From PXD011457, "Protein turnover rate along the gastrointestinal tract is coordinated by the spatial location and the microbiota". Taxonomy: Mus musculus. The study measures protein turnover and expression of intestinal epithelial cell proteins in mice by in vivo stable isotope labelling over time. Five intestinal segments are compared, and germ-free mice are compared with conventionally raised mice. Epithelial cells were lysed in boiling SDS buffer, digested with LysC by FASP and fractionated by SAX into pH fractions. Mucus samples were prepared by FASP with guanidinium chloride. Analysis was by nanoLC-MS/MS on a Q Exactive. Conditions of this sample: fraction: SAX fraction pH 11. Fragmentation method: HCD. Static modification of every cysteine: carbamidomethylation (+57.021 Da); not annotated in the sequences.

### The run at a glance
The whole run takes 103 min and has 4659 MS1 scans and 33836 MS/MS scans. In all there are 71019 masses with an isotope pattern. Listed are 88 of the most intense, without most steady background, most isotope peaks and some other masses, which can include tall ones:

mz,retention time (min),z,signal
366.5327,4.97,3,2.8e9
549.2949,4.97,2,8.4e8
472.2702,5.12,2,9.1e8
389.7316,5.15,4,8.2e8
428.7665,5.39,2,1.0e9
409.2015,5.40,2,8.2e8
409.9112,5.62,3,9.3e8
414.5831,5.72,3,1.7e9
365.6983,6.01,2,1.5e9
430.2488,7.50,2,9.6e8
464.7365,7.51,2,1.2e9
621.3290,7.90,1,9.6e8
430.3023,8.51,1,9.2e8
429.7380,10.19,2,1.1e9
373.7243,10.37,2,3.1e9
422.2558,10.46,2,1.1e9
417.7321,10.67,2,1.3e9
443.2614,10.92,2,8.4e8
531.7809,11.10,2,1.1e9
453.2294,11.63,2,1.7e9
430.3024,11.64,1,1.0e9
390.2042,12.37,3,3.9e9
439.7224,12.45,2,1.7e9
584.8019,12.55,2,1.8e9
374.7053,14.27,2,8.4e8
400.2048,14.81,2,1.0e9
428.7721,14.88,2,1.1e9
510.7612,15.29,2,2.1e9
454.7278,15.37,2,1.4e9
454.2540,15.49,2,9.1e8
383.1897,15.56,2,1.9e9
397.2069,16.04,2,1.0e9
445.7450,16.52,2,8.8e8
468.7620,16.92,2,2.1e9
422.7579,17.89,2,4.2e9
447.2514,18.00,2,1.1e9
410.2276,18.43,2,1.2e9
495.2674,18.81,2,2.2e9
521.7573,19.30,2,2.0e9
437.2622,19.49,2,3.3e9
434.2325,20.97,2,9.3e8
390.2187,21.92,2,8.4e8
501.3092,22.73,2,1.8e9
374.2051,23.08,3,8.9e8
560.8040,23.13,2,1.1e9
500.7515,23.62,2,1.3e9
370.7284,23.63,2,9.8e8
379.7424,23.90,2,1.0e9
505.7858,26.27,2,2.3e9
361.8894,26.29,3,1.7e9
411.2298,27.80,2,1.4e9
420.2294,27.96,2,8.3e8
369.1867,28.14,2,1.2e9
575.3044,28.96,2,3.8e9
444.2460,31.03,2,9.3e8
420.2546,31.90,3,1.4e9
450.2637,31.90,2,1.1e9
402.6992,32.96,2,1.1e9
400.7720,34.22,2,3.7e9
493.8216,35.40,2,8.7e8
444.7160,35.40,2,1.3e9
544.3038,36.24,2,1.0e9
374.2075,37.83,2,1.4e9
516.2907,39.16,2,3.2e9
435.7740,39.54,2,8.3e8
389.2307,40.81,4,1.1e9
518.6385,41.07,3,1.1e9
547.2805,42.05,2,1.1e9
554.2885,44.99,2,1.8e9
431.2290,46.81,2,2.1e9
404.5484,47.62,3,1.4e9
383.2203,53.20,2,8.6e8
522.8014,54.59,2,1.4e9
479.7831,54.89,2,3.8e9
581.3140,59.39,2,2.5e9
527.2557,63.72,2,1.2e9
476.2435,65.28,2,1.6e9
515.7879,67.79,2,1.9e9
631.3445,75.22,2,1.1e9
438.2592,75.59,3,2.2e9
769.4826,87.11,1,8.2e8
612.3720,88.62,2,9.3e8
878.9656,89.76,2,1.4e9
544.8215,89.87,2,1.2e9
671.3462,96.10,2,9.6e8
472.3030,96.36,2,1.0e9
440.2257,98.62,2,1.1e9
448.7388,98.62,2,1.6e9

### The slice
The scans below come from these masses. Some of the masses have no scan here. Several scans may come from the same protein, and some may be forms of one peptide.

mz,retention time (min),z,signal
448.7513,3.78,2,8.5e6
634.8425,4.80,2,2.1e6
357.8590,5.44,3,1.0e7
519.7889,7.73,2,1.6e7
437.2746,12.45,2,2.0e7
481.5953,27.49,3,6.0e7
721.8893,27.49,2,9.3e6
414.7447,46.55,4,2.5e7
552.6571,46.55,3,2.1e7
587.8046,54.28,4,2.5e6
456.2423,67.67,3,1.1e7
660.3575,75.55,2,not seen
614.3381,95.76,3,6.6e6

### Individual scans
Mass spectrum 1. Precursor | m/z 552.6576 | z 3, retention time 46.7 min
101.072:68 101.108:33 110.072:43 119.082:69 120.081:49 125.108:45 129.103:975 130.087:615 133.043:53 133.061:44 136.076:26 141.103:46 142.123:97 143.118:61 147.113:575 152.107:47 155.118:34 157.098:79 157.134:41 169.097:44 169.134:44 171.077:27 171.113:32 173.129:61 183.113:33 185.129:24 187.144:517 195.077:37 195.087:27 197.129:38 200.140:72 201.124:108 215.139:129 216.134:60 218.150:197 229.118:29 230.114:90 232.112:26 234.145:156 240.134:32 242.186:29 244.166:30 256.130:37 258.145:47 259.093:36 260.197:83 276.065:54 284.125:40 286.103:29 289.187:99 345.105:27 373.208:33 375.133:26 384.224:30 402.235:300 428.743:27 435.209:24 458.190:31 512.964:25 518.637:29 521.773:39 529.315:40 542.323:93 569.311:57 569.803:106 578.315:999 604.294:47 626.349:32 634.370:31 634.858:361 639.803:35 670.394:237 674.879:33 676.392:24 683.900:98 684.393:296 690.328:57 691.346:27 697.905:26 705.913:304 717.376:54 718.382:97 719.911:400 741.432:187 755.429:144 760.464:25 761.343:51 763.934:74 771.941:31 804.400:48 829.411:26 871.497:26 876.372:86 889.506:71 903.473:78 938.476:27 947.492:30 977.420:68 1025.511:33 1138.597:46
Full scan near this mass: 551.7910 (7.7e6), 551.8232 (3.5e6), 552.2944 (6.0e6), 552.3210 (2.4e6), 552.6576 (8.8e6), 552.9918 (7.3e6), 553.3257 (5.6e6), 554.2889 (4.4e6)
Annotated peaks: y1 = 147.11; y2 = 218.15; y3 = 289.19; y14++ = 771.94; b2 = 201.12; b7++ = 428.74; b10++ = 578.32; b11++ = 634.86; b12++ = 684.39; b13++ = 719.91; b14++ = 755.43; y1-H2O = 129.10; y1-NH3 = 130.09; y2-H2O = 200.14; b2-H2O = 183.11; b10-NH3 = 1138.60; b10-H2O++ = 569.31; b10-NH3++ = 569.80; b11-NH3++ = 626.35; a2 = 173.13; int(VA-CO) = 143.12; int(AL-CO) = 157.13; int(VA) = 171.11; int(AL) = 185.13; int(LD) = 229.12; int(TQ) = 230.11; imm Q = 101.07; imm K = 101.11
Call: ISTQNRRALDLVAAK
How sure: 98%
Protein: 26S proteasome non-ATPase regulatory subunit 3 (Psmd3, P14685)

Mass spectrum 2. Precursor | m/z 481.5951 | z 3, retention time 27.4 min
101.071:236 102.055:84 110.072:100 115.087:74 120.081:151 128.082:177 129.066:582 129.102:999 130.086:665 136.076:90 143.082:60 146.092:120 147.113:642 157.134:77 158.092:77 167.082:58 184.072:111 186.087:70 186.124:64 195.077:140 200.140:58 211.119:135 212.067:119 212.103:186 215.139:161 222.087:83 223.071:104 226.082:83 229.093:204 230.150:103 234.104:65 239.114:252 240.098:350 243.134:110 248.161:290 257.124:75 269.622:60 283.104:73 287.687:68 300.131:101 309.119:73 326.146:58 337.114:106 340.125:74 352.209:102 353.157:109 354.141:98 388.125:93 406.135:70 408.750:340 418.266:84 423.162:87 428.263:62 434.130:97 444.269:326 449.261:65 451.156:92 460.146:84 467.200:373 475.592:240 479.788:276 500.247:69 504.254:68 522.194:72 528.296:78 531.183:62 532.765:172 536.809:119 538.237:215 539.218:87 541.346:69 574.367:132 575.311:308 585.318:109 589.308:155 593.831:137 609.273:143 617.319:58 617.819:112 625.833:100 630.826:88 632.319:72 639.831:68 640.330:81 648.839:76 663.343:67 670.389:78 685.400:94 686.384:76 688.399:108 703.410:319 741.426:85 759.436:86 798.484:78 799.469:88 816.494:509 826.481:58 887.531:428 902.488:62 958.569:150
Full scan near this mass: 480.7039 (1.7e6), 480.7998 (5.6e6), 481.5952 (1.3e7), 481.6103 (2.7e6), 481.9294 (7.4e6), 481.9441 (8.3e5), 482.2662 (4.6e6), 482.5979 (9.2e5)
Annotated peaks: y1 = 147.11; y2 = 248.16; y4 = 418.27; y5 = 574.37; y5++ = 287.69; y6 = 703.41; y6++ = 352.21; y7 = 816.49; y7++ = 408.75; y8 = 887.53; y8++ = 444.27; y9 = 958.57; y9++ = 479.79; y10++ = 536.81; y11++ = 593.83; b2 = 257.12; b12++ = 648.84; y1-H2O = 129.10; y1-NH3 = 130.09; y2-H2O = 230.15; y6-H2O = 685.40; y6-NH3 = 686.38; y7-H2O = 798.48; y7-NH3 = 799.47; y10-NH3++ = 528.30; y11-NH3++ = 585.32; b2-H2O = 239.11; b2-NH3 = 240.10; b3-H2O = 353.16; b3-NH3 = 354.14; b4-H2O = 467.20; b5-H2O = 538.24; b5-NH3 = 539.22; b6-H2O = 609.27; b9-H2O++ = 504.25; b10-H2O++ = 532.77; b11-H2O++ = 589.31; b12-H2O++ = 639.83; b12-NH3++ = 640.33; a1 = 101.07; prec-H2O+++ = 475.59; int(AA-CO) = 115.09; int(AA) = 143.08; int(NA-CO) = 158.09; int(NA) = 186.09; int(LT) = 215.14; int(NN) = 229.09; int(LE) = 243.13; int(NNA) = 300.13; int(RGLT) = 428.26; imm E = 102.06
Call: QQNNAALERGLTK
How sure: 99%
Protein: Chloride intracellular channel protein (Clic5, A0A668KLB7)

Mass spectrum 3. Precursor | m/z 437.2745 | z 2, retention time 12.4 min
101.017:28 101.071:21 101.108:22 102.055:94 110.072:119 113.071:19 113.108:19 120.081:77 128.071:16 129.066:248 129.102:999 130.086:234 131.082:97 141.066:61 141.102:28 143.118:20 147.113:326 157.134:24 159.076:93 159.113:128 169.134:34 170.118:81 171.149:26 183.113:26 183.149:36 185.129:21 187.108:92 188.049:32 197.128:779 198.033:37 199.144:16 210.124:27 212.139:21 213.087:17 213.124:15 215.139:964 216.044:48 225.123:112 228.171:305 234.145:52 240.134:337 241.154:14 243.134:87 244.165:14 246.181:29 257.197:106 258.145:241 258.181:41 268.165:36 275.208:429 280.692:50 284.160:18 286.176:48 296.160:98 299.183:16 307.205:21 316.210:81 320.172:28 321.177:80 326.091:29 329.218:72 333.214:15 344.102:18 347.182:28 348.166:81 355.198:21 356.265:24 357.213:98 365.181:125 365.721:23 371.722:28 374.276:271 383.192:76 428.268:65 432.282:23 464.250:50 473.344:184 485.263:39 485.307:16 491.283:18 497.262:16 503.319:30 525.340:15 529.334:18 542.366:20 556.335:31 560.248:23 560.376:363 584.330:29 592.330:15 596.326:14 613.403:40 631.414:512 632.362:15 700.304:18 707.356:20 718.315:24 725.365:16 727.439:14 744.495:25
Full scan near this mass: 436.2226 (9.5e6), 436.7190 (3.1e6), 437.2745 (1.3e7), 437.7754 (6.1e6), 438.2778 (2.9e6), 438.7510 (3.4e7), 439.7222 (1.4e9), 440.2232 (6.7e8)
Annotated peaks: y1 = 147.11; y2 = 275.21; y3 = 374.28; y4 = 473.34; y5 = 560.38; y5++ = 280.69; y6 = 631.41; y6++ = 316.21; y7 = 744.50; b2 = 243.13; b7 = 727.44; y1-H2O = 129.10; y1-NH3 = 130.09; y2-H2O = 257.20; y2-NH3 = 258.18; y3-H2O = 356.27; y5-H2O = 542.37; y6-H2O = 613.40; y6-H2O++ = 307.21; b2-H2O = 225.12; b3-H2O = 296.16; b4-H2O = 383.19; a1 = 102.06; a2 = 215.14; a3 = 286.18; prec-H2O++ = 428.27; int(AS-CO) = 131.08; int(AS-H2O) = 141.07; int(IA-CO) = 157.13; int(AS) = 159.08; int(SV-CO) = 159.11; int(VV-CO) = 171.15; int(IA) = 185.13; int(SV) = 187.11; int(VV) = 199.14; int(VK) = 228.17; int(ASV-H2O) = 240.13; int(ASV) = 258.15; int(ASVV) = 357.21; imm K = 101.11
Call: EIASVVKK
How sure: 99%
Protein: Aspartate aminotransferase, mitochondrial (Got2, P05202)

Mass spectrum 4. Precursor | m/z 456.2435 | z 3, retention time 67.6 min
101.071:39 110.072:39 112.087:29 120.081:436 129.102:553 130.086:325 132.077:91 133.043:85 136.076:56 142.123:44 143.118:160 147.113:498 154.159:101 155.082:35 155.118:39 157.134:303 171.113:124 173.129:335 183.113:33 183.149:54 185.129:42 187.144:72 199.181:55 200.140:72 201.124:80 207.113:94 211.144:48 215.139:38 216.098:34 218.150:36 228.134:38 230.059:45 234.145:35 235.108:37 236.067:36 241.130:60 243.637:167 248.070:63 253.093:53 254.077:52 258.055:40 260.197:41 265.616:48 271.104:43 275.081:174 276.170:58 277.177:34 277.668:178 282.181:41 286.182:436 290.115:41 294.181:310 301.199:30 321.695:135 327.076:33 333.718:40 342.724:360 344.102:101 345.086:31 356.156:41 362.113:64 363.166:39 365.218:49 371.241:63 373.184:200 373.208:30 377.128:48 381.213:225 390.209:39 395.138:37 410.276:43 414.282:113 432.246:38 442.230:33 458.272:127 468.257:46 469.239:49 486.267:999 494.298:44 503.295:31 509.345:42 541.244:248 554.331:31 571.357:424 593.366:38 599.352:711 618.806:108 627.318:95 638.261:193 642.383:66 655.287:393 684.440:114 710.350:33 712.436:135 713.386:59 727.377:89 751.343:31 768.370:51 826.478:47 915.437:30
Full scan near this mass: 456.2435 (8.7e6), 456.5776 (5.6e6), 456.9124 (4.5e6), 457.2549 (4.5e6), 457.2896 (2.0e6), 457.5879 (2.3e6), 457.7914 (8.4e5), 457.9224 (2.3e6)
Annotated peaks: y1 = 147.11; y2 = 294.18; y3 = 381.21; y4 = 541.24; y5 = 655.29; y6 = 768.37; y10++ = 627.32; b2 = 215.14; b3 = 371.24; b4 = 486.27; b4++ = 243.64; b5 = 599.35; b6 = 712.44; b7 = 826.48; y1-H2O = 129.10; y1-NH3 = 130.09; y2-H2O = 276.17; y5-NH3 = 638.26; y6-NH3 = 751.34; y10-NH3++ = 618.81; b4-H2O = 468.26; b4-NH3 = 469.24; a2 = 187.14; a4 = 458.27; a5 = 571.36; a6 = 684.44; int(LN-CO) = 200.14; int(SF-CO) = 207.11; int(LN) = 228.13; int(CS-H2O) = 230.06; int(SF) = 235.11; int(CS) = 248.07; int(NC) = 275.08; int(NCS-H2O) = 344.10; int(NCS) = 362.11; int(TRD) = 373.18; int(CSF-H2O) = 377.13; int(CSF) = 395.14; imm R-NH3 = 112.09; imm F = 120.08; imm C(cam) = 133.04
Call: LTRDLLNCSFK
How sure: 99%
Protein: Nicotinamide phosphoribosyltransferase (Nampt, Q99KQ4)

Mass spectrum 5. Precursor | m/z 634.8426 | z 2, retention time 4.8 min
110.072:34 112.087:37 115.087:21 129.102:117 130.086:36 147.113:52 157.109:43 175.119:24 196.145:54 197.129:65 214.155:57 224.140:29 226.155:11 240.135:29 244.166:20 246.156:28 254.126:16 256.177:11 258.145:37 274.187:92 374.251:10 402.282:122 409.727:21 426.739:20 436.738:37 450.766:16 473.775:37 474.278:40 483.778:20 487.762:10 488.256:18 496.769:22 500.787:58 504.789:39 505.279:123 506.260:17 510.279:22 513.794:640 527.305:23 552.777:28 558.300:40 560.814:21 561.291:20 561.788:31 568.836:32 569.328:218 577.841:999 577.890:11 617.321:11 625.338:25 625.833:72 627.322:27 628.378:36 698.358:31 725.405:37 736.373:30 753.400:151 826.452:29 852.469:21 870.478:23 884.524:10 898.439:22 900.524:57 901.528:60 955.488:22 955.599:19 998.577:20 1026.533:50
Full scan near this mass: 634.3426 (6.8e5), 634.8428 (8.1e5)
Annotated peaks: y1 = 147.11; y5 = 698.36; y6 = 826.45; y7 = 955.49; y8 = 1026.53; b8++ = 496.77; b9++ = 561.29; y1-H2O = 129.10; y1-NH3 = 130.09; y2-H2O = 258.15; b2-H2O = 224.14; b8-H2O++ = 487.76; b8-NH3++ = 488.26; b9-NH3++ = 552.78; a2 = 214.16; prec-H2O++ = 625.34; prec-NH3++ = 625.83; imm H = 110.07; imm R-NH3 = 112.09; b9++ iso1 = 561.79
Call: QLAEKREHEK at M+1
How sure: 90%
Protein: Stathmin (Stmn1, P54227)

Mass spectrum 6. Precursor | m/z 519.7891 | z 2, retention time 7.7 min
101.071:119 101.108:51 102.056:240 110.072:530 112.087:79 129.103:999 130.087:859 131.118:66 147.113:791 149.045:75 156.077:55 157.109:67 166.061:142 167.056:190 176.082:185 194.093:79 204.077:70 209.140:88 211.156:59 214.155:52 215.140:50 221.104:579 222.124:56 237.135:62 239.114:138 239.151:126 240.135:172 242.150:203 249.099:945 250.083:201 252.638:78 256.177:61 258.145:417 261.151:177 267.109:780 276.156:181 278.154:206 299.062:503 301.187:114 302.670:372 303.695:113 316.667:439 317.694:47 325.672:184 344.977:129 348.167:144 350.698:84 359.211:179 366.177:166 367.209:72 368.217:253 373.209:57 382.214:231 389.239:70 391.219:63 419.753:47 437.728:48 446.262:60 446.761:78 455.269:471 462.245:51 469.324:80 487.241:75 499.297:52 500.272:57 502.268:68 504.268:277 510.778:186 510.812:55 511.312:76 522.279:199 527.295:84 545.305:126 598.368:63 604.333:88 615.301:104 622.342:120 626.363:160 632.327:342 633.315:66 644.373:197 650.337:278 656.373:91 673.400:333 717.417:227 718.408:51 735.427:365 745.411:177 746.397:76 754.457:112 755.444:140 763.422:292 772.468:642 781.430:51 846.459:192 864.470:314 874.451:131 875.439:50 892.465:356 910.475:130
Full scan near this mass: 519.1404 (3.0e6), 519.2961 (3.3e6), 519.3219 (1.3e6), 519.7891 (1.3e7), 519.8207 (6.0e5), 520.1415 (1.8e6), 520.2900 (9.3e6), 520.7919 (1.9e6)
Annotated peaks: y1 = 147.11; y2 = 276.16; y3 = 389.24; y5 = 673.40; y6 = 772.47; y7++ = 455.27; b2 = 267.11; b3 = 366.18; b4 = 522.28; b5 = 650.34; b5++ = 325.67; b6 = 763.42; b6++ = 382.21; b7 = 892.47; y1-H2O = 129.10; y1-NH3 = 130.09; y2-H2O = 258.15; y4-NH3 = 500.27; y5-NH3 = 656.37; y6-H2O = 754.46; y6-NH3 = 755.44; y7-H2O++ = 446.26; b2-H2O = 249.10; b3-H2O = 348.17; b4-H2O = 504.27; b4-H2O++ = 252.64; b5-H2O = 632.33; b5-NH3 = 633.32; b5-H2O++ = 316.67; b6-H2O = 745.41; b6-NH3 = 746.40; b6-H2O++ = 373.21; b7-H2O = 874.45; b7-NH3 = 875.44; b7-H2O++ = 437.73; a1 = 102.06; a2 = 239.11; a5 = 622.34; a6 = 735.43; a7 = 864.47; prec-H2O++ = 510.78; int(HV-CO) = 209.14; int(QL-CO) = 214.16; int(HV) = 237.14; int(QL) = 242.15; int(VR) = 256.18; int(RQLE) = 527.30; imm Q = 101.07; imm K = 101.11; imm H = 110.07; imm R-NH3 = 112.09
Call: EHVRQLEK
How sure: 99%
Protein: 26S proteasome non-ATPase regulatory subunit 3 (Psmd3, P14685)

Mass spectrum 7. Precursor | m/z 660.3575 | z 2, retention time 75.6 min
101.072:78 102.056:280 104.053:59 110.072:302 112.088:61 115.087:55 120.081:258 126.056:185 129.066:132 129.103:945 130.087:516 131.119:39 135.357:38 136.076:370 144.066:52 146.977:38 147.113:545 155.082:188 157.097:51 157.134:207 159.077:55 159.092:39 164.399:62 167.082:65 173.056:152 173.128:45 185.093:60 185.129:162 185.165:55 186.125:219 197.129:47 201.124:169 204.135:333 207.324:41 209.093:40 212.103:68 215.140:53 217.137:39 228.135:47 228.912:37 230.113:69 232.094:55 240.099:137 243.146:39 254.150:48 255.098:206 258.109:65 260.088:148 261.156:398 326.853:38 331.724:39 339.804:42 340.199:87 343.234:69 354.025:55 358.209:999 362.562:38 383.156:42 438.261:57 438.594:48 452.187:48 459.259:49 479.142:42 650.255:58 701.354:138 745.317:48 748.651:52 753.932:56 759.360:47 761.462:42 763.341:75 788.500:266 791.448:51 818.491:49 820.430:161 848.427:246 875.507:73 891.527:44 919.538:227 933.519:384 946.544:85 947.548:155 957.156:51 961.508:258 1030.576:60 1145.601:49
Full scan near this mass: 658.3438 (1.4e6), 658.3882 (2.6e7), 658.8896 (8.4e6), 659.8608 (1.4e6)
Annotated peaks: y1 = 147.11; y2 = 204.14; y3 = 261.16; y4 = 358.21; y8 = 875.51; y8++ = 438.26; y9 = 946.54; b2 = 173.06; b3 = 260.09; b7 = 701.35; b8 = 848.43; b9 = 961.51; y1-H2O = 129.10; y1-NH3 = 130.09; y2-H2O = 186.13; y3-H2O = 243.15; y4-H2O = 340.20; a3 = 232.09; a8 = 820.43; a9 = 933.52; int(PGG) = 212.10; imm R-NH3 = 112.09; imm F = 120.08; y9 iso1 = 947.55
Call: DGSLATRFIPGGK at M+1
How sure: 85%
Alternative assignments: something else (15%)
Protein: E3 ubiquitin-protein ligase TRIM56 (Trim56, Q80VI1)

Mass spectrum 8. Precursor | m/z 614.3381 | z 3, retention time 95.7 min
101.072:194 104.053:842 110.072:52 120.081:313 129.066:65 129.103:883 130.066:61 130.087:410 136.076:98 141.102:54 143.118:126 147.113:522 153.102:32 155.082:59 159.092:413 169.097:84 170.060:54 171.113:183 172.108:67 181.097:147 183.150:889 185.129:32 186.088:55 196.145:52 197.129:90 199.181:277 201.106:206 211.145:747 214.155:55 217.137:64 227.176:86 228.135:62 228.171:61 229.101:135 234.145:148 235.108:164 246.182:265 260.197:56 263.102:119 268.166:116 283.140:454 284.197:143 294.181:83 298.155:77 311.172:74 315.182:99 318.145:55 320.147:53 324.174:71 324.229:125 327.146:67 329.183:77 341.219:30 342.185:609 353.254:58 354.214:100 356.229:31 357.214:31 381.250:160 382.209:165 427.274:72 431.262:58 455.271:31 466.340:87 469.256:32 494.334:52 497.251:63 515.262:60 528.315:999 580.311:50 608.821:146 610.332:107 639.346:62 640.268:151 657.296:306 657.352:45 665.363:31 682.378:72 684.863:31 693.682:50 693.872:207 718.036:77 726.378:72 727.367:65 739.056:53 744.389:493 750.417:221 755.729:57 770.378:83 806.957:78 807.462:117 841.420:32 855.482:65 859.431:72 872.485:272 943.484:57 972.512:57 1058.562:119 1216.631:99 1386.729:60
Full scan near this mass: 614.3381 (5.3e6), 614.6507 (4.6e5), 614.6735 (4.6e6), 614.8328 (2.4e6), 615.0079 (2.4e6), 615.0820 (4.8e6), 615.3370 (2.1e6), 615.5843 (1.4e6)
Annotated peaks: y1 = 147.11; y2 = 246.18; y4 = 431.26; y5 = 528.32; y6 = 657.35; y6++ = 329.18; y7 = 744.39; y8 = 872.49; y9 = 1058.56; y10++ = 580.31; y11 = 1216.63; y11++ = 608.82; y12++ = 665.36; y13 = 1386.73; y13++ = 693.87; y14++ = 750.42; y15++ = 806.96; y16++ = 855.48; b2 = 229.10; b3 = 342.19; b4 = 455.27; y1-H2O = 129.10; y1-NH3 = 130.09; y2-H2O = 228.17; y3-H2O = 356.23; y3-NH3 = 357.21; y6-H2O = 639.35; y7-H2O = 726.38; y7-NH3 = 727.37; y13-H2O++ = 684.86; b3-H2O = 324.17; a2 = 201.11; a4 = 427.27; int(IG-CO) = 143.12; int(PG) = 155.08; int(IG) = 171.11; int(PL-CO) = 183.15; int(GQ) = 186.09; int(LI-CO) = 199.18; int(PL) = 211.15; int(LI) = 227.18; int(QV) = 228.14; int(PGQ) = 283.14; int(LIG) = 284.20; int(WK) = 315.18; int(PLI) = 324.23; int(IGLG) = 341.22; int(PLIG) = 381.25; int(PGQV) = 382.21; int(PLIGL) = 494.33; imm Q = 101.07; imm M = 104.05; imm W = 159.09; y15++ iso1 = 807.46
Call: MPLIGLGTWKSEPGQVK
How sure: 99%
Protein: Aldo-keto reductase family 1 member A1 (Akr1a1, Q9JII6)

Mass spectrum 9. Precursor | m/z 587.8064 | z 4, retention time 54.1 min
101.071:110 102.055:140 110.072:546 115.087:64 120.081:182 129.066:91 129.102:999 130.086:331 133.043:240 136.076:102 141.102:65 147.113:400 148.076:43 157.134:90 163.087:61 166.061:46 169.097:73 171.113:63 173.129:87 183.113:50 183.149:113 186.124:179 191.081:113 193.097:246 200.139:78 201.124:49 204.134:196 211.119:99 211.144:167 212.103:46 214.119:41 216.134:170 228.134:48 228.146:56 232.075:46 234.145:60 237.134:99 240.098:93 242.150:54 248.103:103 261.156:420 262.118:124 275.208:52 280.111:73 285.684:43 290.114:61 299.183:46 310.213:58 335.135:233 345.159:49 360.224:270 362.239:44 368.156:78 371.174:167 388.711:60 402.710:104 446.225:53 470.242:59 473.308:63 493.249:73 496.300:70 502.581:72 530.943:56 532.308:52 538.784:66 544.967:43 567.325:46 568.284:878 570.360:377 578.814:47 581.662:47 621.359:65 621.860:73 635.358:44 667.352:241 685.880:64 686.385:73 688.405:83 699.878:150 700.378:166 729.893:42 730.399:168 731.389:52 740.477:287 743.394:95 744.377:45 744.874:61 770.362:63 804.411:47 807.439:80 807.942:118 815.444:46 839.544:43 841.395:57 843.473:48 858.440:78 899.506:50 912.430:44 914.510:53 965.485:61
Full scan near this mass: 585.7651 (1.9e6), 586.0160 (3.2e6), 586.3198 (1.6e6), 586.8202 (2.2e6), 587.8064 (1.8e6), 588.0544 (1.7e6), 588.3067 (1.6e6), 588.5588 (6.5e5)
Annotated peaks: y1 = 147.11; y2 = 204.13; y3 = 261.16; y4 = 360.22; y5 = 473.31; y6 = 570.36; y6++ = 285.68; y8 = 843.47; y9 = 914.51; b2 = 228.15; b3 = 299.18; b6 = 568.28; b7 = 667.35; b8 = 804.41; b8++ = 402.71; b9++ = 446.23; b11++ = 538.78; b15+++ = 502.58; y1-H2O = 129.10; y1-NH3 = 130.09; y2-H2O = 186.12; b2-NH3 = 211.12; int(VGG) = 214.12; int(PLV) = 310.21; int(CAL) = 345.16; int(LCP) = 371.17; int(CPLV) = 470.24; imm H = 110.07; imm C(cam) = 133.04
Call: ARAPGDVHSGKPTCALCPLVGGK
How sure: 99%
Protein: E3 ubiquitin-protein ligase TRIM56 (Trim56, Q80VI1)

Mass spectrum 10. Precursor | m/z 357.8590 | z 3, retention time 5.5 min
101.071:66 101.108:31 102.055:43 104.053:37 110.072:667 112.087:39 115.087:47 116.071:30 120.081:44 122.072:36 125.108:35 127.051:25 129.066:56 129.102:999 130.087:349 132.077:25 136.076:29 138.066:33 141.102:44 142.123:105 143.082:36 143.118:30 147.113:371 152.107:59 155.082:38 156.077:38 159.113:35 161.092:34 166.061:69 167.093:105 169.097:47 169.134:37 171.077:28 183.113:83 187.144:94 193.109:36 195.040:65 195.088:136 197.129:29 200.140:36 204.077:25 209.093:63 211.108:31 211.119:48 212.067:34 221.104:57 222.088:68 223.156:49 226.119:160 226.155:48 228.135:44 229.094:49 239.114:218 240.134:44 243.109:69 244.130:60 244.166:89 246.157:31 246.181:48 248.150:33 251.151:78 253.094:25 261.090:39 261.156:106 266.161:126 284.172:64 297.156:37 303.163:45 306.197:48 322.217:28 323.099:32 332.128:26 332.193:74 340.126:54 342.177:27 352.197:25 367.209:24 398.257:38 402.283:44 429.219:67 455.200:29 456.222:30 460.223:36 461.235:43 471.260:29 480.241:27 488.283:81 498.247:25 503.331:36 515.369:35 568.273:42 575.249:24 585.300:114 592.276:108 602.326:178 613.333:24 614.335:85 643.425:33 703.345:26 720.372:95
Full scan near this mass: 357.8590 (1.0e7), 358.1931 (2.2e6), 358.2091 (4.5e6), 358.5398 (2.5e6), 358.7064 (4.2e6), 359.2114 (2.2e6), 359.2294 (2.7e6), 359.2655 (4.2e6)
Annotated peaks: y1 = 147.11; y2 = 261.16; y3 = 332.19; y4 = 461.24; y5 = 592.28; y6 = 720.37; y7++ = 429.22; b3 = 352.20; y1-H2O = 129.10; y1-NH3 = 130.09; y2-NH3 = 244.13; y5-NH3 = 575.25; y6-NH3 = 703.35; b2-H2O = 197.13; a2 = 187.14; int(MEA) = 332.13; int(THK) = 367.21; int(KMEA) = 460.22; int(THKM) = 498.25; imm K = 101.11; imm E = 102.06; imm M = 104.05; imm H = 110.07
Call: LTHKMEANK
How sure: 99%
Protein: Stathmin (Stmn1, P54227)

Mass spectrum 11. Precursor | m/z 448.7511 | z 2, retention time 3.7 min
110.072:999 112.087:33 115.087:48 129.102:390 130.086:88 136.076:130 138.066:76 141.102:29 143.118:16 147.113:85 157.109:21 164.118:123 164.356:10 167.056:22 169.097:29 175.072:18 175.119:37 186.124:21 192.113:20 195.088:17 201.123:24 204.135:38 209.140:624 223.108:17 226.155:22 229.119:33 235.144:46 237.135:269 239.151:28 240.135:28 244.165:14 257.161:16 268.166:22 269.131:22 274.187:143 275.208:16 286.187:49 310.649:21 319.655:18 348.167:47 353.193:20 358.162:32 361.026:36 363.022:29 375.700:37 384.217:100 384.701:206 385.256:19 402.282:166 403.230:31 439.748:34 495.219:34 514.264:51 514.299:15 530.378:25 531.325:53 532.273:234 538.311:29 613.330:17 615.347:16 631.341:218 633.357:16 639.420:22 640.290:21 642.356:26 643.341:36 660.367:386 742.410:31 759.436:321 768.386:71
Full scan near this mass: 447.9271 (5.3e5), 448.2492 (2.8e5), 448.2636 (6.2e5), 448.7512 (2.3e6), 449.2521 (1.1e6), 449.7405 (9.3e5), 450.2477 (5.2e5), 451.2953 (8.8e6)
Annotated peaks: y1 = 147.11; y3 = 402.28; y4 = 531.33; y5 = 660.37; y6 = 759.44; b2 = 237.14; b4 = 495.22; b6++ = 375.70; y1-H2O = 129.10; y1-NH3 = 130.09; y2-NH3 = 286.19; y3-NH3 = 385.26; y4-NH3 = 514.30; y4-H2O++ = 257.16; y5-H2O = 642.36; y5-NH3 = 643.34; y6-NH3 = 742.41; b3-H2O = 348.17; a2 = 209.14; prec-H2O++ = 439.75; int(VE-CO) = 201.12; int(VE) = 229.12; int(VEE) = 358.16; int(EEVR) = 514.26; imm H = 110.07; imm R-NH3 = 112.09
Call: HVEEVRK
How sure: 99%
Protein: Stathmin (Stmn1, P54227)

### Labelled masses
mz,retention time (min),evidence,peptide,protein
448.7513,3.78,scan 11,HVEEVRK,Stmn1
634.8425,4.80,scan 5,QLAEKREHEK at M+1,Stmn1
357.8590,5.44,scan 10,LTHKMEANK,Stmn1
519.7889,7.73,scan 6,EHVRQLEK,Psmd3
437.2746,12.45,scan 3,EIASVVKK,Got2
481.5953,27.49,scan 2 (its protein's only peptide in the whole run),QQNNAALERGLTK,Clic5 (rests on one peptide)
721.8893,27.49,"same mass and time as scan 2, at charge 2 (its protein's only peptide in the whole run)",QQNNAALERGLTK,Clic5 (rests on one peptide)
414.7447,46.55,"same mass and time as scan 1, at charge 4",ISTQNRRALDLVAAK,Psmd3
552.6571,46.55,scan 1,ISTQNRRALDLVAAK,Psmd3
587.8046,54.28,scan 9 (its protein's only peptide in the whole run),ARAPGDVHSGKPTCALCPLVGGK,Trim56 (rests on one peptide)
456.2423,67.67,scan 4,LTRDLLNCSFK,Nampt
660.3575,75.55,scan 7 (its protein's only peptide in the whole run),DGSLATRFIPGGK at M+1,Trim56 (rests on one peptide)
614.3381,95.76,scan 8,MPLIGLGTWKSEPGQVK,Akr1a1

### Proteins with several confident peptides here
- Scans 1 and 6: 2 peptides of 26S proteasome non-ATPase regulatory subunit 3 (Psmd3, P14685). These scans cover residues 73-80 and 191-205 of its 530 residues.
- Scans 5, 10 and 11: 3 peptides of Stathmin (Stmn1, P54227). These scans cover residues 71-80, 101-109 and 129-135 of its 149 residues.
- Scans 7 and 9: 2 peptides of E3 ubiquitin-protein ligase TRIM56 (Trim56, Q80VI1). These scans cover residues 88-110 and 596-608 of its 734 residues.